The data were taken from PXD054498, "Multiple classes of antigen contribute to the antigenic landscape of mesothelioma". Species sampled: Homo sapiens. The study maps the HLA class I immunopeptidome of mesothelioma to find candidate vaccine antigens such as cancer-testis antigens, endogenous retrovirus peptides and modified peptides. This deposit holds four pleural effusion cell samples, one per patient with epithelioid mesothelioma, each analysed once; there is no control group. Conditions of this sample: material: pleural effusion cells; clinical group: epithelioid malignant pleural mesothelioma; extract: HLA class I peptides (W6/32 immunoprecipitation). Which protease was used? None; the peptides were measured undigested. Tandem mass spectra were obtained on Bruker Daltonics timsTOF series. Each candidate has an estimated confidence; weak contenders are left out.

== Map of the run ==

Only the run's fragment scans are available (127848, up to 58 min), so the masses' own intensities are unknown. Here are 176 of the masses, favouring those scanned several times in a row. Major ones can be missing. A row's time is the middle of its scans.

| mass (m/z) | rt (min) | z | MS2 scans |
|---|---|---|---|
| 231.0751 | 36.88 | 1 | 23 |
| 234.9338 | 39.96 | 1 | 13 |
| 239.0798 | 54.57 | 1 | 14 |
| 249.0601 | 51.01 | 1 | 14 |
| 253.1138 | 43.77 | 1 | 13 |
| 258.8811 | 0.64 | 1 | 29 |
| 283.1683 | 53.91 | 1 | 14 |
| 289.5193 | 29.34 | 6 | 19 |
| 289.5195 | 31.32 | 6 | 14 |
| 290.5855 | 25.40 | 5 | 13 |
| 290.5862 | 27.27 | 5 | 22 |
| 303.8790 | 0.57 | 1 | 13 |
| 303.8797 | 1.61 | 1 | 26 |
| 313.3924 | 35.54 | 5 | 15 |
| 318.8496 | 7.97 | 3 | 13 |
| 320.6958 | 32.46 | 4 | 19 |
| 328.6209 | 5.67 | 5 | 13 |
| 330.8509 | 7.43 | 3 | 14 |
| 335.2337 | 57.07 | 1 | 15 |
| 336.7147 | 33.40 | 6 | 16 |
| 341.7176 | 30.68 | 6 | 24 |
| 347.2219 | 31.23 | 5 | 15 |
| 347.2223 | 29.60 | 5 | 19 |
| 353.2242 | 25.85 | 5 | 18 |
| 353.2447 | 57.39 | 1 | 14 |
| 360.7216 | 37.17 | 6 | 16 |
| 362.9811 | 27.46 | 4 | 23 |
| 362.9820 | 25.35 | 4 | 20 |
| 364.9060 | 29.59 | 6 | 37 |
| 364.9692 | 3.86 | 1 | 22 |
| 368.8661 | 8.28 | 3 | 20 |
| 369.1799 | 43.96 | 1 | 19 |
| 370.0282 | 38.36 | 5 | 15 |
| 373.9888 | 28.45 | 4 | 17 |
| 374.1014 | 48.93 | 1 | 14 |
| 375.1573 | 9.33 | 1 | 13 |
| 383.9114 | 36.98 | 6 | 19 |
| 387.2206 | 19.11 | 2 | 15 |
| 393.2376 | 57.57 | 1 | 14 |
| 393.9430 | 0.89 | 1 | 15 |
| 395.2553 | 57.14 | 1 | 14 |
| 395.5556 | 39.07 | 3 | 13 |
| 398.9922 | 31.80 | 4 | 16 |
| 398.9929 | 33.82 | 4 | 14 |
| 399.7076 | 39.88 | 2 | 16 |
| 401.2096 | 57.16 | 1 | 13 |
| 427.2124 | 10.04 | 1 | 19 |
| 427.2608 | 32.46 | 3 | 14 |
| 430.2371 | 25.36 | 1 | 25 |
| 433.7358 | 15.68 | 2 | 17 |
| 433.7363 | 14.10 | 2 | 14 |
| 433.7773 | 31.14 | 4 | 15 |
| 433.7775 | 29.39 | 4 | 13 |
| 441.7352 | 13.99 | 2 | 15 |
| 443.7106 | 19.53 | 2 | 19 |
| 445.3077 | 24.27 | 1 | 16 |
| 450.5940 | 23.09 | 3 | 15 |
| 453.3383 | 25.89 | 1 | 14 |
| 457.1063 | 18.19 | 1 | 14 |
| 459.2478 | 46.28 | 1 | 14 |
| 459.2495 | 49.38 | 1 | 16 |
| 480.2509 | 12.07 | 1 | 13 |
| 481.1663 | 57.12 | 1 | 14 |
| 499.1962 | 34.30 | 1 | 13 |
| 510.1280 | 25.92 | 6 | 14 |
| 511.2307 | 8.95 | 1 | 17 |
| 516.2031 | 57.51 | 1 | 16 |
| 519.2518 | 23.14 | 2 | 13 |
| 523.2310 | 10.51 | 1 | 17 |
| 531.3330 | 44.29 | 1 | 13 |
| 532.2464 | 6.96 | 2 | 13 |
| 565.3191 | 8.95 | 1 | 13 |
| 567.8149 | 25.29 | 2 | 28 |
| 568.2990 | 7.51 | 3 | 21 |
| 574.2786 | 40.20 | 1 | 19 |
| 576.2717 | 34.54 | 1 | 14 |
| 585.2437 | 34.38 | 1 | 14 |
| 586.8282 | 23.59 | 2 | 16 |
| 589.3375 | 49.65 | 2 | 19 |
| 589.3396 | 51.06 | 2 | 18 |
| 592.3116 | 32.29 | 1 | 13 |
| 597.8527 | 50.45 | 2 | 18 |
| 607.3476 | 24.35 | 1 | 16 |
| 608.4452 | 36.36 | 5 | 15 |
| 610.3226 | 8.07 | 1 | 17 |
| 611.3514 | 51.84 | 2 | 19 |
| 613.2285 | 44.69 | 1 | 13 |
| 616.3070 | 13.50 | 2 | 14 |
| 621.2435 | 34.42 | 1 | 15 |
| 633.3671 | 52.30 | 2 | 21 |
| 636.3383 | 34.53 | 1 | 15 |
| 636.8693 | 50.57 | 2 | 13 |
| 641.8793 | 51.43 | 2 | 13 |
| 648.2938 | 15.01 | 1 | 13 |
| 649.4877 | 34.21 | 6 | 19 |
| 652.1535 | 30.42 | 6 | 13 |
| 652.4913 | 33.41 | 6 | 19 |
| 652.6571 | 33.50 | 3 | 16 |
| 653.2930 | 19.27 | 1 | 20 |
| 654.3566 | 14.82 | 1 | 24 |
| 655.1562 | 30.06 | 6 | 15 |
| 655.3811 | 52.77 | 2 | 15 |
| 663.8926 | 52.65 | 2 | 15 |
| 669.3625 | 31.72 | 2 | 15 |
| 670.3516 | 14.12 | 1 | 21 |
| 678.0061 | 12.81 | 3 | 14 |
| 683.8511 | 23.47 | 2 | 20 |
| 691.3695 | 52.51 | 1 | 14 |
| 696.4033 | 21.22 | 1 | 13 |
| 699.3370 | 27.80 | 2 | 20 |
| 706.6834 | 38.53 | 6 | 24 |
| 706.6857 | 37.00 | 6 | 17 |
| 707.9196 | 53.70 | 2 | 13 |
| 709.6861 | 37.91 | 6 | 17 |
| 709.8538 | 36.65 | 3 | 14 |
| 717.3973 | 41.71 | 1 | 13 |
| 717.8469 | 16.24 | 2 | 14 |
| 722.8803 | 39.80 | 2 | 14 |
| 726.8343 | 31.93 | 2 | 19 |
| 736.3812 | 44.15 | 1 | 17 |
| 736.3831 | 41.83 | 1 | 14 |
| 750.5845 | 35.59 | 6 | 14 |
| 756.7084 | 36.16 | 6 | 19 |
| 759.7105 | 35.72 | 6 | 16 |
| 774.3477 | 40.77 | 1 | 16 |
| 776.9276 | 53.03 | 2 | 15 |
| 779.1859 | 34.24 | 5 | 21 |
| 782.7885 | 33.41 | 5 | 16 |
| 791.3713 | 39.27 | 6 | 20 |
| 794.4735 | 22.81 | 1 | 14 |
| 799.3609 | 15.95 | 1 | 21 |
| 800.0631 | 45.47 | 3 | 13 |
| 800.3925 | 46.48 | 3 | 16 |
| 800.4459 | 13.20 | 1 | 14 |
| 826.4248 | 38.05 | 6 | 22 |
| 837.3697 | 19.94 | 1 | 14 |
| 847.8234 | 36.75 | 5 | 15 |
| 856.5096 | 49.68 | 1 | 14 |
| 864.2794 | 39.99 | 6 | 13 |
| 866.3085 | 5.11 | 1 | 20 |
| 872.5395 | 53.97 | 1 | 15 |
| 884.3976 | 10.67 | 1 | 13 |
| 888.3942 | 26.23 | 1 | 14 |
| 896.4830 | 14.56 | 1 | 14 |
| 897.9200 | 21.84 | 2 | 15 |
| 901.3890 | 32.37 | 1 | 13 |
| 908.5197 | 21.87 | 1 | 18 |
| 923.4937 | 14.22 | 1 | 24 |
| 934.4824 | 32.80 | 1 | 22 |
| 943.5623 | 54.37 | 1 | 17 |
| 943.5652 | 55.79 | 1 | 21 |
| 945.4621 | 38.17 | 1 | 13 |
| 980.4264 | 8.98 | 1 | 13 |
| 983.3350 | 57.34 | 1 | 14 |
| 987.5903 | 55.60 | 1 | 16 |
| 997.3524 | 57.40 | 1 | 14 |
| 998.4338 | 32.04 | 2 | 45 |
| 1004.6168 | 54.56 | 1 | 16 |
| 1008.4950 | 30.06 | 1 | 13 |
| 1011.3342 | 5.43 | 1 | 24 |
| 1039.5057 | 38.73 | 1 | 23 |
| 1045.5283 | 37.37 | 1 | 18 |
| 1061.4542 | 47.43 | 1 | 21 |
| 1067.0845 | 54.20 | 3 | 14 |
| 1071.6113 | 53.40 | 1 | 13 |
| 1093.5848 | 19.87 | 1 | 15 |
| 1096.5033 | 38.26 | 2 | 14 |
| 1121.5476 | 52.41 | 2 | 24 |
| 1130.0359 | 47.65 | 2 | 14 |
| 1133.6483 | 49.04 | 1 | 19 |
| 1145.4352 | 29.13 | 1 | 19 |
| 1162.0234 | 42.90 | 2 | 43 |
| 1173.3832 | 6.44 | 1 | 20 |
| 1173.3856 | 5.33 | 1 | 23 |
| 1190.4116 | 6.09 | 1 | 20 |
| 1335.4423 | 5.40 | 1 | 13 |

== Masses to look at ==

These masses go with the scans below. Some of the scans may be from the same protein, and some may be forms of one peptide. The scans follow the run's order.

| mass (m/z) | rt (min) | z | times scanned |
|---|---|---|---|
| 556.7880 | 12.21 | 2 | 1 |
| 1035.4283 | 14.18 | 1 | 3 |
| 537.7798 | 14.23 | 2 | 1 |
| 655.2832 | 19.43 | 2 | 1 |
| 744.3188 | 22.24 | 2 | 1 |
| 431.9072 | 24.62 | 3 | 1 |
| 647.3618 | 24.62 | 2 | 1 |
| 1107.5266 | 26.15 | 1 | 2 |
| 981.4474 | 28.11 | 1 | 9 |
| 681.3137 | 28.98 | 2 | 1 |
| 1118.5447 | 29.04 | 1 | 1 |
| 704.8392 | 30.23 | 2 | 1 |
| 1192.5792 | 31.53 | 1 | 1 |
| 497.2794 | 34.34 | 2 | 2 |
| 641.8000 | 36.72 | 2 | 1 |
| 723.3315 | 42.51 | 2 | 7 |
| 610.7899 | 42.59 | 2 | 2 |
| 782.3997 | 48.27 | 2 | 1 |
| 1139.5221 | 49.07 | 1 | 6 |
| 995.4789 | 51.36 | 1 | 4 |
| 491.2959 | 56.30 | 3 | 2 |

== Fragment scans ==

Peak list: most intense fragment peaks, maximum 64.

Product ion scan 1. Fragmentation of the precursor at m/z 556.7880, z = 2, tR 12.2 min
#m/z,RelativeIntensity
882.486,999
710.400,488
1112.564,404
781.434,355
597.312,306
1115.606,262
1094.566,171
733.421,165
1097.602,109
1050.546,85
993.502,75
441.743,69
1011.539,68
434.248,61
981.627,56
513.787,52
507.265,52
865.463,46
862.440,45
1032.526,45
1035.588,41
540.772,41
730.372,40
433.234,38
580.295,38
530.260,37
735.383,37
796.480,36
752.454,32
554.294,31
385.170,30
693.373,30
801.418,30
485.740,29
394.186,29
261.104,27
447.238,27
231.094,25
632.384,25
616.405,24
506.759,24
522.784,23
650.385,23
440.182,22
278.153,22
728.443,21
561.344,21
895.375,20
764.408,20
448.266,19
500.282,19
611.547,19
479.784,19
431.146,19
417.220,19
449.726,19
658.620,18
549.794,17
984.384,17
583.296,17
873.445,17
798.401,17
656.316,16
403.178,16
Possible sequences:
  TETALYRKM 99%
Peaks accounted for: {"y7": 882.486, "y5": 710.400, "p": 1112.564, "y6": 781.434, "y4": 597.312, "y8-H2O": 993.502, "y7²⁺": 441.743, "y8": 1011.539, "y3": 434.248, "y7-NH3": 865.463, "y7-NH3²⁺": 433.234, "y4-NH3": 580.295, "b4-H2O": 385.170, "y5-NH3": 693.373, "b2": 231.094, "y2": 278.153, "int. LYRK": 561.344, "y6-NH3": 764.408, "int. YRK": 448.266, "y3-NH3": 417.220, "b4": 403.178}

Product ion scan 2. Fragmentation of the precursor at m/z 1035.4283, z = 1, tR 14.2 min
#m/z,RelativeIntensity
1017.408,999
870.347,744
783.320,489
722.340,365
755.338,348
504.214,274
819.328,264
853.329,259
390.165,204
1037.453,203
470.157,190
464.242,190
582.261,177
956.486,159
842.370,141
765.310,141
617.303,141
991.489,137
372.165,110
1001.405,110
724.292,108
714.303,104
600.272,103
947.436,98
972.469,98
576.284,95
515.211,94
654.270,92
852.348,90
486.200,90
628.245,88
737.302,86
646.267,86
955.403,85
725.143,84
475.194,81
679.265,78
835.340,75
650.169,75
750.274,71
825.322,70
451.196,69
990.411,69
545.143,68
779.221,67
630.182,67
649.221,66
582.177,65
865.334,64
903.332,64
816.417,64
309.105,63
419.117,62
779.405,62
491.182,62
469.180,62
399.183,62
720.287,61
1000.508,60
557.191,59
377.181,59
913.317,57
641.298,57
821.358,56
Possible sequences:
  SESDLNHSF 99%
Peaks accounted for: {"p-H2O": 1017.408, "b8": 870.347, "b7": 783.320, "y4": 504.214, "y7": 819.328, "b8-NH3": 853.329, "y3": 390.165, "b7-H2O": 765.310, "y5": 617.303, "y3-H2O": 372.165, "y6-H2O": 714.303, "y5-NH3": 600.272, "b8-H2O": 852.348, "y4-H2O": 486.200, "b6-H2O": 628.245, "b6": 646.267}

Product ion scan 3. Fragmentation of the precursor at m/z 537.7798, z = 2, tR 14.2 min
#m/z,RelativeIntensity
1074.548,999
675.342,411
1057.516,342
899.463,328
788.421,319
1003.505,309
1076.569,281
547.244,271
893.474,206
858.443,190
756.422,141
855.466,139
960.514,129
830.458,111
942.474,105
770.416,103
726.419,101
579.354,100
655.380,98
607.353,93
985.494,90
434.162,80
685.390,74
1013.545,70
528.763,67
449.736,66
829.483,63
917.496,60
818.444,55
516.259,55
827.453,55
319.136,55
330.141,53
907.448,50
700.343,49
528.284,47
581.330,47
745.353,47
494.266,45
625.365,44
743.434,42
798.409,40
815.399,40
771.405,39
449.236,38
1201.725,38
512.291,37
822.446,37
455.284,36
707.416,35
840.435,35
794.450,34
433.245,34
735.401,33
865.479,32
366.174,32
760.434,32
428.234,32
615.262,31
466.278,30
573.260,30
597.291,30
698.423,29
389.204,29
Possible sequences:
  ASQLKLDHY 99%
Peaks accounted for: {"p": 1074.548, "y5": 675.342, "y6": 788.421, "y8": 1003.505, "y4": 547.244, "b8": 893.474, "b7": 756.422, "y6-H2O": 770.416, "y8-H2O": 985.494, "y3": 434.162, "y7-H2O²⁺": 449.736, "y2": 319.136, "int. KLDH": 494.266, "a8": 865.479, "int. LDH": 366.174}

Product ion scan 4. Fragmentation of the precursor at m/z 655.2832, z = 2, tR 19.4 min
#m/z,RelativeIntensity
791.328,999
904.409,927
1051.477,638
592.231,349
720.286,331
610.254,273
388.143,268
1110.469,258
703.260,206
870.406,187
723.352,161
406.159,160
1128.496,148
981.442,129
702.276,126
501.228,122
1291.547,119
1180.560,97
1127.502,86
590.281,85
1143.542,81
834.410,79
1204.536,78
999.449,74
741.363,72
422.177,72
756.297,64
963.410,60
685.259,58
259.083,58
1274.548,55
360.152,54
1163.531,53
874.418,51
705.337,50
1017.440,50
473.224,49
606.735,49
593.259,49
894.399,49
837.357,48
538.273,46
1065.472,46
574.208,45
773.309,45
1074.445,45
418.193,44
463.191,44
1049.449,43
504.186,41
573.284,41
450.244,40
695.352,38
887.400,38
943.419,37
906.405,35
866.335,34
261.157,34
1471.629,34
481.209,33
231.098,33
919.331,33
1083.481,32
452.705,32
Possible sequences:
  EEFLAQHGSEY 99%
Peaks accounted for: {"y7": 791.328, "y8": 904.409, "y9": 1051.477, "y5": 592.231, "y6": 720.286, "b3-H2O": 388.143, "b10-H2O": 1110.469, "y6-NH3": 703.260, "b3": 406.159, "b10": 1128.496, "b9-H2O": 981.442, "y6-H2O": 702.276, "b4-H2O": 501.228, "b5": 590.281, "b9": 999.449, "b8-H2O": 894.399, "y7-H2O": 773.309, "int. LAQH": 450.244, "y8-NH3": 887.400, "int. FL": 261.157, "a2": 231.098, "y8²⁺": 452.705}

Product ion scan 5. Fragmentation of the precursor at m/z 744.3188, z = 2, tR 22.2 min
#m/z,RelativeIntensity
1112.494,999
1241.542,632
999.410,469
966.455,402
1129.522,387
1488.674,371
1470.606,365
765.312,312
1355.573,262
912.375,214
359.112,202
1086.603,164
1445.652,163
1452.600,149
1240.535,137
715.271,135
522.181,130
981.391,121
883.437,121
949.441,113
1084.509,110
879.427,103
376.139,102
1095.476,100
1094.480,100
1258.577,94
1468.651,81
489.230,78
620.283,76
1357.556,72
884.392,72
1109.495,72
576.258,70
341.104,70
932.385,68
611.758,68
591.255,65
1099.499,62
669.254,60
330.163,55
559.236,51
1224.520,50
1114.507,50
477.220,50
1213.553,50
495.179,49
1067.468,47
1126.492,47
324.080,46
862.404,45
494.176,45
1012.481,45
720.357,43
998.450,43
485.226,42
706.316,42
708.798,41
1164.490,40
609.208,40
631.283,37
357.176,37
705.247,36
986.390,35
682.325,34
Possible sequences:
  DDQYSRFSLENN 99%
Peaks accounted for: {"b9": 1112.494, "b10": 1241.542, "b8": 999.410, "y8": 966.455, "y9": 1129.522, "b6": 765.312, "b11": 1355.573, "b7": 912.375, "b3": 359.112, "y10-NH3": 1240.535, "b4": 522.181, "b8-H2O": 981.391, "y8-NH3": 949.441, "a9": 1084.509, "y7": 879.427, "y3": 376.139, "b9-NH3": 1095.476, "b9-H2O": 1094.480, "y4": 489.230, "y10-H2O²⁺": 620.283, "a7": 884.392, "y5": 576.258, "b3-H2O": 341.104, "int. SLE": 330.163, "y5-NH3": 559.236, "b10-NH3": 1224.520, "a10": 1213.553, "y7-NH3": 862.404, "b5": 609.208, "int. LEN": 357.176}

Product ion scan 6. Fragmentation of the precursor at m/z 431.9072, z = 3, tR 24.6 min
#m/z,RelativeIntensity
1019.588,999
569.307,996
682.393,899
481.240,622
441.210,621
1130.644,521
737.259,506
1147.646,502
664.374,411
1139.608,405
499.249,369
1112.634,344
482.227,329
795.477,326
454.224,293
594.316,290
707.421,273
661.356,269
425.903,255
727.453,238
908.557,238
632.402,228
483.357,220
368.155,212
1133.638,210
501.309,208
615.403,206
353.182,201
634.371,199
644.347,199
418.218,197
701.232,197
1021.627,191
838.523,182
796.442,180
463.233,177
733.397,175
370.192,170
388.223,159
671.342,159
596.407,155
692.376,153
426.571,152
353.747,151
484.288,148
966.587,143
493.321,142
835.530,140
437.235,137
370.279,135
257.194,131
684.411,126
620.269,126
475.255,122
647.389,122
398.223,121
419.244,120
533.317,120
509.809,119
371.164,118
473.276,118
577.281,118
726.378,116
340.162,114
Possible sequences:
  QEQLLLKKMY 99%
Peaks accounted for: {"y8-NH3": 1019.588, "y4": 569.307, "y5": 682.393, "b4-H2O": 481.240, "y3": 441.210, "y9-H2O": 1147.646, "b4": 499.249, "b9": 1112.634, "b4-NH3": 482.227, "y6": 795.477, "b5-H2O": 594.316, "p-H2O³⁺": 425.903, "y7": 908.557, "int. LLKK": 483.357, "b3-H2O": 368.155, "int. LKK": 370.279, "int. KK": 257.194}

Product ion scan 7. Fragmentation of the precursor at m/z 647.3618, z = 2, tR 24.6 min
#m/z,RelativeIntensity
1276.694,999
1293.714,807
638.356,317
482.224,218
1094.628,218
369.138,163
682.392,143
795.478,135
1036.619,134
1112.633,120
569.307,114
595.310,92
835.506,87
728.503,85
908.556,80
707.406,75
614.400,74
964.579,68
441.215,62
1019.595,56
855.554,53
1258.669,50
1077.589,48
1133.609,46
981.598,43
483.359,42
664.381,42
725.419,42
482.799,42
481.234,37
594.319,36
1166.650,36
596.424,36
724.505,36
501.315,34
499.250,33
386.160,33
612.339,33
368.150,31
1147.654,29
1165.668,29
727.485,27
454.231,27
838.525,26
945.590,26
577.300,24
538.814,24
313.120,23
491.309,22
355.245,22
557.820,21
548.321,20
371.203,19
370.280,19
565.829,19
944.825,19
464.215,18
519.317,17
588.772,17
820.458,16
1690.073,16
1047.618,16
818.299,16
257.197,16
Same neutral mass as scan 6, at another charge and at about the same time. Recurring here: scan 6's b4, b9, y3, y4, y5, y6 and y7.
Possible sequences:
  QEQLLLKKMY 99%
Peaks accounted for: {"p": 1293.714, "p-H2O²⁺": 638.356, "b4-NH3": 482.224, "b9-H2O": 1094.628, "b3-NH3": 369.138, "y5": 682.392, "y6": 795.478, "y8": 1036.619, "b9": 1112.633, "y4": 569.307, "b5-NH3": 595.310, "b7-H2O": 835.506, "y7": 908.556, "b6-H2O": 707.406, "b8-NH3": 964.579, "y3": 441.215, "y8-NH3": 1019.595, "b8": 981.598, "int. LLKK": 483.359, "b6": 725.419, "b8-NH3²⁺": 482.799, "b4-H2O": 481.234, "b5-H2O": 594.319, "int. LKKM": 501.315, "b4": 499.250, "b3": 386.160, "b5": 612.339, "b3-H2O": 368.150, "y9-H2O": 1147.654, "y9": 1165.668, "y2": 313.120, "b8²⁺": 491.309, "b9-NH3²⁺": 548.321, "int. LKK": 370.280, "int. KK": 257.197}

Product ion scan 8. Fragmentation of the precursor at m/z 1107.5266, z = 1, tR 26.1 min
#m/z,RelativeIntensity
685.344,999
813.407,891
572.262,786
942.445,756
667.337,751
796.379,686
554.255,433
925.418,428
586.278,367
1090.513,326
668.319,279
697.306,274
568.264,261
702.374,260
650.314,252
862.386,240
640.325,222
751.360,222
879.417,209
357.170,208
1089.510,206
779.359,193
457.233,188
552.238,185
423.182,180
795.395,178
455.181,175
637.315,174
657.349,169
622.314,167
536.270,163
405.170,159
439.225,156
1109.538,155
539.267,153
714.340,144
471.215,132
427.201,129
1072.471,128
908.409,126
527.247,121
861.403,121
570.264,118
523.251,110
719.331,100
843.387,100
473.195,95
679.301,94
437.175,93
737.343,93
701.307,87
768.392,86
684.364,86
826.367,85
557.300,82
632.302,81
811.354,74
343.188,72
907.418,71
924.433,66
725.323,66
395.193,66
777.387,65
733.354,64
Possible sequences:
  VEQNTLQEF 99%
Peaks accounted for: {"b6": 685.344, "b7": 813.407, "b5": 572.262, "b8": 942.445, "b6-H2O": 667.337, "b7-NH3": 796.379, "b5-H2O": 554.255, "b8-NH3": 925.418, "p-NH3": 1090.513, "b6-NH3": 668.319, "y7-NH3": 862.386, "y6": 751.360, "y7": 879.417, "b3": 357.170, "p-H2O": 1089.510, "int. QNTL": 457.233, "y3": 423.182, "b7-H2O": 795.395, "y5": 637.315, "a6": 657.349, "y4": 536.270, "y3-H2O": 405.170, "b4": 471.215, "y7-H2O": 861.403, "int. EQNT": 473.195, "b8-H2O": 924.433, "y6-H2O": 733.354}

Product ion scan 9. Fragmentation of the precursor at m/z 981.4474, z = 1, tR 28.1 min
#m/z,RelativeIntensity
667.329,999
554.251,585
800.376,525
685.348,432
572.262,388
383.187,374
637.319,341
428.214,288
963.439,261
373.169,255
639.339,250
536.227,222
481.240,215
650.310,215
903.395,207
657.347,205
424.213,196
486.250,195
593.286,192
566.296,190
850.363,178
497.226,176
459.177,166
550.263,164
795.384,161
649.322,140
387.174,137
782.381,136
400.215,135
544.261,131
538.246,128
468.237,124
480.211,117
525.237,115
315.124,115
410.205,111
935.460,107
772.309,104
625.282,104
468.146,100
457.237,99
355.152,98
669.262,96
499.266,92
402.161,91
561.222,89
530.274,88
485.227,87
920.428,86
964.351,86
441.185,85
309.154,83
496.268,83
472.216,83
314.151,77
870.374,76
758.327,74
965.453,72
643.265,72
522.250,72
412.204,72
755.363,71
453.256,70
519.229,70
Possible sequences:
  GEGAIGSLDY 99%
Peaks accounted for: {"y6": 667.329, "y5": 554.251, "b9": 800.376, "b8": 685.348, "b7": 572.262, "b5": 428.214, "p-H2O": 963.439, "int. GSLD": 373.169, "y5-H2O": 536.227, "a8": 657.347, "y4": 497.226, "y8": 795.384, "y6-H2O": 649.322, "b9-H2O": 782.381, "a5": 400.215, "b4": 315.124, "y3": 410.205, "a6": 457.237, "b6": 485.227}

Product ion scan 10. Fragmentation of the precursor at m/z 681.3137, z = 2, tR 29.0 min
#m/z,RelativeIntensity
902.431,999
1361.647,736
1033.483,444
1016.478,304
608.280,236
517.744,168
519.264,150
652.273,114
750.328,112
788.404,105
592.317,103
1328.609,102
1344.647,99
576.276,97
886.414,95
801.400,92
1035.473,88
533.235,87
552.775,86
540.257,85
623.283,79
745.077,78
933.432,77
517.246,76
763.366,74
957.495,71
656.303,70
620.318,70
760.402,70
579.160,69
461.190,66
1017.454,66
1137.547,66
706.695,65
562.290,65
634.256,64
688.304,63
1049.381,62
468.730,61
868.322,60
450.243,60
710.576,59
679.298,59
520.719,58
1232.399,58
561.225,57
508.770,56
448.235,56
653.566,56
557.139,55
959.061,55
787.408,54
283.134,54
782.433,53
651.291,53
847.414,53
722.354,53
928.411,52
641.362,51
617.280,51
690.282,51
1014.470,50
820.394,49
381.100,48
Possible sequences:
  RYAQTPANMFY 99%
Peaks accounted for: {"b8": 902.431, "b9": 1033.483, "b4": 519.264, "b7": 788.404, "a5": 592.317, "b9²⁺": 517.246, "b5": 620.318, "a7": 760.402, "int. PAN": 283.134}

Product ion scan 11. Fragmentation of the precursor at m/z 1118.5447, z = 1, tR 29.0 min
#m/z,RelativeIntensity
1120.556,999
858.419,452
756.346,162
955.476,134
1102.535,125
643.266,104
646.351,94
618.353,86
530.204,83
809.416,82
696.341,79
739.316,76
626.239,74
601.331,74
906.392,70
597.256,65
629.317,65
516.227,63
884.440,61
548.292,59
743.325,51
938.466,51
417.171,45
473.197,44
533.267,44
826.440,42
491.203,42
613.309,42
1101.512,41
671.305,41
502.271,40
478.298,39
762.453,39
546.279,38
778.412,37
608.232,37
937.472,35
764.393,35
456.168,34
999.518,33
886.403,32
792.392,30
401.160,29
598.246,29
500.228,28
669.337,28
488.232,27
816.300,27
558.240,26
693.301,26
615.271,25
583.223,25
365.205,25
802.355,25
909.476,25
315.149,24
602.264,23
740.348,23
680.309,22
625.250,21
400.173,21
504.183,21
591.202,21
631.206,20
Possible sequences:
  LVYNGVYQY 90%
Peaks accounted for: {"b6": 646.351, "a6": 618.353, "b7": 809.416, "y7": 906.392, "b6-NH3": 629.317, "y6": 743.325, "y3": 473.197, "p-NH3": 1101.512, "b8": 937.472, "b7-NH3": 792.392, "a8": 909.476}

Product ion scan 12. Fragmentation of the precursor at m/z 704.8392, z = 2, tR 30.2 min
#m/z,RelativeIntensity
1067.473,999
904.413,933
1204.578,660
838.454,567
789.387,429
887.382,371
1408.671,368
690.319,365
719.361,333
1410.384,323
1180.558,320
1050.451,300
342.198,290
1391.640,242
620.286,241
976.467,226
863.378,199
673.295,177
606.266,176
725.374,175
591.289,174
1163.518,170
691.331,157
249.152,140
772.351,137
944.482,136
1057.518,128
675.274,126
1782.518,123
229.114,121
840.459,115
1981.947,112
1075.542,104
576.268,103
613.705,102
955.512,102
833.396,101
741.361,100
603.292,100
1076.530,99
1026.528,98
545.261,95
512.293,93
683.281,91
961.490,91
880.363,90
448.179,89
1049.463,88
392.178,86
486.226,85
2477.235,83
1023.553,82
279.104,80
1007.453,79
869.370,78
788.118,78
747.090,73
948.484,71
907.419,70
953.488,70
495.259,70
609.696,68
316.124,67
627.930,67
Possible sequences:
  VEIYDVNKNEW 99%
Peaks accounted for: {"y8": 1067.473, "y7": 904.413, "b10": 1204.578, "y6": 789.387, "y7-NH3": 887.382, "p": 1408.671, "y5": 690.319, "b6": 719.361, "y9": 1180.558, "y8-NH3": 1050.451, "b3": 342.198, "b5": 620.286, "y5-NH3": 673.295, "y9-NH3": 1163.518, "y5 iso1": 691.331, "y6-NH3": 772.351, "b8-NH3": 944.482, "b9-H2O": 1057.518, "b2": 229.114, "b9": 1075.542, "y4": 576.268, "b7": 833.396, "b9 iso1": 1076.530, "b8": 961.490, "y3": 448.179, "y8-H2O": 1049.463, "int. IYD": 392.178, "int. NKNE": 486.226, "y2-H2O": 316.124}

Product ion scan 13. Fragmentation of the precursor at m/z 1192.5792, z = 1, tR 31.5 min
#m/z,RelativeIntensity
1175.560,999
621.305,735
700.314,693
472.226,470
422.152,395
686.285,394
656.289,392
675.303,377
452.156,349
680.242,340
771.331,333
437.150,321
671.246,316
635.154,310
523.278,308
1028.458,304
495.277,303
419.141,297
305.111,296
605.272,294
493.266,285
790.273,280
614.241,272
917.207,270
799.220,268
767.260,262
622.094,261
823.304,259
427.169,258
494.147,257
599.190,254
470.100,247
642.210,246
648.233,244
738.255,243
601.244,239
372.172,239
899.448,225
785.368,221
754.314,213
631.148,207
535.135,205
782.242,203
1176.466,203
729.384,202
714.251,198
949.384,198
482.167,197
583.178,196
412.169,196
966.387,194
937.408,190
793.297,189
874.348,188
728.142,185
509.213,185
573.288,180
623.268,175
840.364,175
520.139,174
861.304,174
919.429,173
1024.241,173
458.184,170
Possible sequences:
  DEIENVAKQF 90%
Peaks accounted for: {"p-NH3": 1175.560, "b6": 700.314, "b7": 771.331, "y4": 493.266, "b5": 601.244, "b8": 899.448, "b7-NH3": 754.314}

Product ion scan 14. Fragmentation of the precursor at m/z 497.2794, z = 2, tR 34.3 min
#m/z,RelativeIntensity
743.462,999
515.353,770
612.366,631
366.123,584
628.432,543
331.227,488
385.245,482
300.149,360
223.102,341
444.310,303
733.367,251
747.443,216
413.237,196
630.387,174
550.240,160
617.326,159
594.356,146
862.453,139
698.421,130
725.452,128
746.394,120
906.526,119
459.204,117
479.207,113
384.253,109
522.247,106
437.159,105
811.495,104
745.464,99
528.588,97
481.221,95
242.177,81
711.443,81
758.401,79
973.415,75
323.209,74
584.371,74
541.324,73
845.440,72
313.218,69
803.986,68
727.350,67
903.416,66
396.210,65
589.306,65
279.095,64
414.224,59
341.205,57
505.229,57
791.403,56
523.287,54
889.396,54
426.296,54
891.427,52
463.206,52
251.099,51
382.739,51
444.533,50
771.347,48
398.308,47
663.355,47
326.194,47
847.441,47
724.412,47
Possible sequences:
  SYDLAIKAI 99%
Peaks accounted for: {"y7": 743.462, "y5": 515.353, "b3": 366.123, "y6": 628.432, "y3": 331.227, "int. DLA": 300.149, "a2": 223.102, "y4": 444.310, "int. DLAI": 413.237, "b5": 550.240, "b8": 862.453, "y7-H2O": 725.452, "y8": 906.526, "b4": 479.207, "int. AIKA": 384.253, "a5": 522.247, "b8-NH3": 845.440, "y3-H2O": 313.218, "b7²⁺": 396.210, "int. YD": 279.095, "b7": 791.403, "y4-H2O": 426.296, "int. YDLA": 463.206, "b2": 251.099}

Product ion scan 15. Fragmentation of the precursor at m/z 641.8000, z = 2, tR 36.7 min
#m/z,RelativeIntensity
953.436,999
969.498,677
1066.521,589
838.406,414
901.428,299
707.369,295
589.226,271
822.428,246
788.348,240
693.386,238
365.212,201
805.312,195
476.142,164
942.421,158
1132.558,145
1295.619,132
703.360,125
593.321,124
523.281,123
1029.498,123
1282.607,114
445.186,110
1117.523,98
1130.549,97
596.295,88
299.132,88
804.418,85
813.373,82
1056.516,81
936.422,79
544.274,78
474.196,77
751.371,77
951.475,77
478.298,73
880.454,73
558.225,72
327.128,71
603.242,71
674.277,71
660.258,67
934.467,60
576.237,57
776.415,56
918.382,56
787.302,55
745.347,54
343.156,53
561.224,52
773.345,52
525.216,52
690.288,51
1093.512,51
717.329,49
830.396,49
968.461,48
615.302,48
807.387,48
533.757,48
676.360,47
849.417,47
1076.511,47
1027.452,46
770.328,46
Possible sequences:
  SEIDMNDIKAF 99%
Peaks accounted for: {"y8": 953.436, "y9": 1066.521, "y7": 838.406, "y6": 707.369, "y3": 365.212, "b7": 805.312, "int. DMND": 476.142, "y5": 593.321, "p": 1282.607, "b4": 445.186, "b10": 1117.523, "y8-NH3": 936.422, "int. IDMN": 474.196, "y4": 478.298, "b5-H2O": 558.225, "b5": 576.237, "b8": 918.382, "b7-H2O": 787.302, "int. NDI": 343.156, "b6": 690.288, "y9²⁺": 533.757}

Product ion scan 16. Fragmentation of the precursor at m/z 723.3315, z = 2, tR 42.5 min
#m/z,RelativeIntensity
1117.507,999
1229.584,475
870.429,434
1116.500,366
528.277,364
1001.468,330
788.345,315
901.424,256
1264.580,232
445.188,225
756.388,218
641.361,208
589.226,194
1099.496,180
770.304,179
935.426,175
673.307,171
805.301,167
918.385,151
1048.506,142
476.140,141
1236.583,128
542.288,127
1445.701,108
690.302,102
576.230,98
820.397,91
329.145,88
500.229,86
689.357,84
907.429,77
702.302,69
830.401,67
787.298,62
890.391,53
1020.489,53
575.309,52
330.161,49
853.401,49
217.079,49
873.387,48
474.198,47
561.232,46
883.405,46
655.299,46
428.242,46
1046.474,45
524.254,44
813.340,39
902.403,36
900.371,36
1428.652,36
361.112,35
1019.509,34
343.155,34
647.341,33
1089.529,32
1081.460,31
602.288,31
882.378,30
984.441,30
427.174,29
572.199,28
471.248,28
Relative to scan 15, the neutral mass is about 163.06 Da heavier. Recurring here: scan 15's b4, b5, b7, b8 and b10. Shifted by that mass: scan 15's y3 to 528.277 (y4 here), y4 to 641.361 (y5 here), y5 to 756.388 (y6 here), y6 to 870.429 (y7 here), y7 to 1001.468 (y8 here).
Possible sequences:
  SEIDMNDIKAFY 99%
Peaks accounted for: {"b10": 1117.507, "y10": 1229.584, "y7": 870.429, "y9": 1116.500, "y4": 528.277, "y8": 1001.468, "b11": 1264.580, "b4": 445.188, "y6": 756.388, "y5": 641.361, "b10-H2O": 1099.496, "b7": 805.301, "b8": 918.385, "int. DMND": 476.140, "a11": 1236.583, "b5": 576.230, "y2": 329.145, "b7-H2O": 787.298, "a8": 890.391, "b3": 330.161, "y7-NH3": 853.401, "b2": 217.079, "int. IDMN": 474.198, "int. DIKA": 428.242, "b9": 1046.474, "b8-H2O": 900.371, "int. DMN": 361.112, "int. NDI": 343.155, "a10": 1089.529, "y8-NH3": 984.441, "b4-H2O": 427.174, "int. NDIK": 471.248}

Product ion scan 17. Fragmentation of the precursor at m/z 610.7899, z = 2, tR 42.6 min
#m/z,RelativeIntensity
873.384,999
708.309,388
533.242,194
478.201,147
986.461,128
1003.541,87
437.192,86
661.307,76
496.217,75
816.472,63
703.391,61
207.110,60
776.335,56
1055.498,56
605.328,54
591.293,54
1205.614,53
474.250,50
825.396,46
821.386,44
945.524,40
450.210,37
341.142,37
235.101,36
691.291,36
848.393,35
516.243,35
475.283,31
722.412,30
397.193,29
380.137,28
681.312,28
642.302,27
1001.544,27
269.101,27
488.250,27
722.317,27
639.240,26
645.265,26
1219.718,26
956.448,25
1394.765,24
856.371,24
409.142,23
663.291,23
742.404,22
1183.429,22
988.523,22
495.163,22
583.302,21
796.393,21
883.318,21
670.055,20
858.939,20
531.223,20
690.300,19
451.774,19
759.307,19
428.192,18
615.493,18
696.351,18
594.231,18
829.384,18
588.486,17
Possible sequences:
  SFIPDQHMVF 99%
Peaks accounted for: {"y7": 873.384, "int. PDQHMV": 708.309, "y4": 533.242, "int. PDQH": 478.201, "y8": 986.461, "y7²⁺": 437.192, "y5": 661.307, "a2": 207.110, "y6": 776.335, "b9": 1055.498, "b7": 825.396, "int. PDQ": 341.142, "b2": 235.101, "int. HM": 269.101, "b8": 956.448, "y7-NH3": 856.371, "y6-NH3": 759.307, "y7-H2O²⁺": 428.192}

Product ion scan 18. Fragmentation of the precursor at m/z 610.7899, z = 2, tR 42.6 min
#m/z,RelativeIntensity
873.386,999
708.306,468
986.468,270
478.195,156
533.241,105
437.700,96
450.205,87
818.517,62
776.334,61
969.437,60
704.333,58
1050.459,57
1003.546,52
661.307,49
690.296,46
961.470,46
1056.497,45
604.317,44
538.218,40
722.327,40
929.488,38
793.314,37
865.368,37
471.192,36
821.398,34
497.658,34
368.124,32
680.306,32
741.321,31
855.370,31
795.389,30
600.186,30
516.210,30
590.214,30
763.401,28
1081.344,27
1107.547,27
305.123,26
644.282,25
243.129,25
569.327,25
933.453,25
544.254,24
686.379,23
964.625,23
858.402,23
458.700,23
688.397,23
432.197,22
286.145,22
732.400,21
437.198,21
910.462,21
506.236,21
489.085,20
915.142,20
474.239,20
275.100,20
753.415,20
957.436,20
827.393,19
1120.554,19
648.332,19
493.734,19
The same precursor as scan 17 and at about the same time. Recurring here: that scan's y5, y6, y7, y7²⁺ and y8.
Possible sequences:
  SFIPDQHMVF 99%
Peaks accounted for: {"y7": 873.386, "int. PDQHMV": 708.306, "y8": 986.468, "int. PDQH": 478.195, "y6": 776.334, "y8-NH3": 969.437, "y5": 661.307, "y7-H2O": 855.370, "y5-NH3": 644.282, "y7²⁺": 437.198, "y8²⁺": 493.734}

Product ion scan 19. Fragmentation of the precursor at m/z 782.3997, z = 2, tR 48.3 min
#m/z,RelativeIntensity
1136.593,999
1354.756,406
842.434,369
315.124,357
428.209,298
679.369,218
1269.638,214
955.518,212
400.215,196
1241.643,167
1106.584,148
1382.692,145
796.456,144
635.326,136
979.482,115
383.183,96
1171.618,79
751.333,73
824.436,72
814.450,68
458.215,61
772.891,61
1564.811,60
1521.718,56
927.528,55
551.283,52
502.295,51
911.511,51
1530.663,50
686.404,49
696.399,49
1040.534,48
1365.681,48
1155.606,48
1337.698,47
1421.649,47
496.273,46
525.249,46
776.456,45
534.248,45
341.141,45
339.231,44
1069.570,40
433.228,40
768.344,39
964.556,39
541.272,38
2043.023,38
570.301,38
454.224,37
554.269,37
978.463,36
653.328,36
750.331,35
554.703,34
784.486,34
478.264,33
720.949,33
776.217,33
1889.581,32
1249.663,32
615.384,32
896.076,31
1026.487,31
Possible sequences:
  AENIPENPLKYLY 99%
Peaks accounted for: {"y9": 1136.593, "b3": 315.124, "b4": 428.209, "int. PENPLK": 679.369, "b11": 1269.638, "a4": 400.215, "a11": 1241.643, "b10": 1106.584, "b12": 1382.692, "y6": 796.456, "b11²⁺": 635.326, "b7-NH3": 751.333, "y3": 458.215, "int. PENPL": 551.283, "int. PLKY": 502.295, "b12-NH3": 1365.681, "b5": 525.249, "int. PEN": 341.141, "int. PLK": 339.231, "b7": 768.344, "int. ENIP": 454.224, "b9": 978.463, "b7-H2O": 750.331, "y10": 1249.663, "int. PLKYL": 615.384}

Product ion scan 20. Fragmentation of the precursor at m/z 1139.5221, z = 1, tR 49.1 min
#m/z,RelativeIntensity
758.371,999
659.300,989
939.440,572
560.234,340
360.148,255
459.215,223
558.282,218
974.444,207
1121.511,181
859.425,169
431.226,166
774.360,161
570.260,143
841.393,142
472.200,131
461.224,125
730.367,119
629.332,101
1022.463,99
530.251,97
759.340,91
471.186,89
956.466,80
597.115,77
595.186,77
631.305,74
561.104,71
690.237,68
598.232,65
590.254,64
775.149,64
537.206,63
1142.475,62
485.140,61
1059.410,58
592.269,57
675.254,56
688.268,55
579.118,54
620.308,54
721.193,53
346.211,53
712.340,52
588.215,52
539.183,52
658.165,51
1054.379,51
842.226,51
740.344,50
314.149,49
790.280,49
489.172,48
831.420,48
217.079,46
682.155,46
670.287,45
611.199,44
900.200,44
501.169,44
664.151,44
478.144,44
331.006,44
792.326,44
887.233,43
Possible sequences:
  AEPDFVVTDF 99%
Peaks accounted for: {"b7": 758.371, "b6": 659.300, "y8": 939.440, "b5": 560.234, "b9": 974.444, "p-H2O": 1121.511, "b8": 859.425, "a7": 730.367, "a6": 631.305, "int. FVV": 346.211, "a8": 831.420, "int. TD": 217.079}

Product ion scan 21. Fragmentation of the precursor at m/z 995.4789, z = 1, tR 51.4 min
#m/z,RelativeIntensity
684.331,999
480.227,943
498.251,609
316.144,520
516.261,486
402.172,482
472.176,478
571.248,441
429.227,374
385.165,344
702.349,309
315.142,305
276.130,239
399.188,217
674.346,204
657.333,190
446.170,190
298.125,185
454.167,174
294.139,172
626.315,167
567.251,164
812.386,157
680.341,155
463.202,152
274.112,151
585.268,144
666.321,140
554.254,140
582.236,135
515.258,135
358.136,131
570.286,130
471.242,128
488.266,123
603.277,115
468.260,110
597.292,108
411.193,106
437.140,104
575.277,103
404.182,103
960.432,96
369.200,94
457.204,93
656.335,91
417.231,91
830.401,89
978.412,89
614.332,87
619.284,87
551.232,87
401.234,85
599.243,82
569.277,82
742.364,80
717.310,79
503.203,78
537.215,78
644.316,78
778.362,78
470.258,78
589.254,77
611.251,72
Possible sequences:
  SEVLSWQF 99%
Peaks accounted for: {"b6-H2O": 684.331, "y3": 480.227, "b5-H2O": 498.251, "b3": 316.144, "b5": 516.261, "int. SWQ": 402.172, "b4": 429.227, "b6": 702.349, "y2-H2O": 276.130, "a6": 674.346, "y2": 294.139, "y4": 567.251, "b7-H2O": 812.386, "y5": 680.341, "int. LSWQ": 515.258, "a5": 488.266, "b7": 830.401, "p-NH3": 978.412, "a4": 401.234}

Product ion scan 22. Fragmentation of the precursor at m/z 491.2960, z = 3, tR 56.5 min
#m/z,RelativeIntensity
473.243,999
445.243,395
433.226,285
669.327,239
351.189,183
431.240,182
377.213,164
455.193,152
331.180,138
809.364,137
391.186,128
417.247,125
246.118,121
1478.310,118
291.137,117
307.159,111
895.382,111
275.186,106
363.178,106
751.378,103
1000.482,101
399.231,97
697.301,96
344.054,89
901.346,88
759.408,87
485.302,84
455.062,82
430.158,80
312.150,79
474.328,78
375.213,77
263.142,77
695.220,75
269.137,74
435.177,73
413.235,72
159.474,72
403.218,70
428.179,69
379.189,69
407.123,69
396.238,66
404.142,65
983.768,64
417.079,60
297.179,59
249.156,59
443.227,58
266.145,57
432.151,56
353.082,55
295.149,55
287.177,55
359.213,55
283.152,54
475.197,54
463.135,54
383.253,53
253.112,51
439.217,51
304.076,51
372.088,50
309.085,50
Possible sequences: none found

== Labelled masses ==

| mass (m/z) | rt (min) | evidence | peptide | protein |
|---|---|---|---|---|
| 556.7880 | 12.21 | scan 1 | TETALYRKM | FKBP8 |
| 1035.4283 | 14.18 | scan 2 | SESDLNHSF | UBE2J1 |
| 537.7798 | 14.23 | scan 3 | ASQLKLDHY | FKBP8 |
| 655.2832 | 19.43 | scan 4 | EEFLAQHGSEY | PLOD1 |
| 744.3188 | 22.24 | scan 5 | DDQYSRFSLENN | STAT1 |
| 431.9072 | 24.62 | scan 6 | QEQLLLKKMY | STAT1 |
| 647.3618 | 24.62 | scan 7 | QEQLLLKKMY | STAT1 |
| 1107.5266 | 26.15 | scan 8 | VEQNTLQEF | SH3BGRL3 |
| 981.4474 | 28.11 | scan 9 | GEGAIGSLDY | UBE2J1 |
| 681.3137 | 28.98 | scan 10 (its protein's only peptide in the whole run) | RYAQTPANMFY | RNASE2 (rests on one peptide) |
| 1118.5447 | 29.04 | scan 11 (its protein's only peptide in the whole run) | LVYNGVYQY | INSIG2 (or a close relative) (rests on one peptide) |
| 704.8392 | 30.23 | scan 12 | VEIYDVNKNEW | KBTBD2 |
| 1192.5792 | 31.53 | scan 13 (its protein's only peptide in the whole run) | DEIENVAKQF | CMAS (rests on one peptide) |
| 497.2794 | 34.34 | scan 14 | SYDLAIKAI | FKBP8 |
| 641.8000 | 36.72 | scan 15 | SEIDMNDIKAF | ANXA1 |
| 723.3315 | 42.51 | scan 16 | SEIDMNDIKAFY | ANXA1 |
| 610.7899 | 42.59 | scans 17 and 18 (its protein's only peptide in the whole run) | SFIPDQHMVF | ATG9A (rests on one peptide) |
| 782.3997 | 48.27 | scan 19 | AENIPENPLKYLY | STAT1 (or a close relative) |
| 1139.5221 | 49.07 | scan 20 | AEPDFVVTDF | UBA1 |
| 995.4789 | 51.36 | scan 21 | SEVLSWQF | STAT1 |
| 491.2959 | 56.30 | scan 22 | unassigned | - |

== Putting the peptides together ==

- Scans 1, 3 and 14: 3 peptides of Peptidyl-prolyl cis-trans isomerase FKBP8 (FKBP8, Q14318). These scans cover residues 243-251, 280-288 and 359-367 of its 412 residues.
- Scans 2 and 9: 2 peptides of Ubiquitin-conjugating enzyme E2 J1 (UBE2J1, Q9Y385). These scans cover residues 123-132 and 197-205 of its 318 residues.
- Scans 5, 6, 7, 19 and 21: 4 peptides of Signal transducer and activator of transcription 1-alpha/beta (STAT1, P42224). These scans cover residues 65-76, 194-203, 499-506 and 656-668 of its 750 residues. 1 of the peptides could also come from a close relative.
- Scans 15 and 16: 2 peptides of Annexin A1 (ANXA1, P04083). These scans cover residues 304-315 of its 346 residues.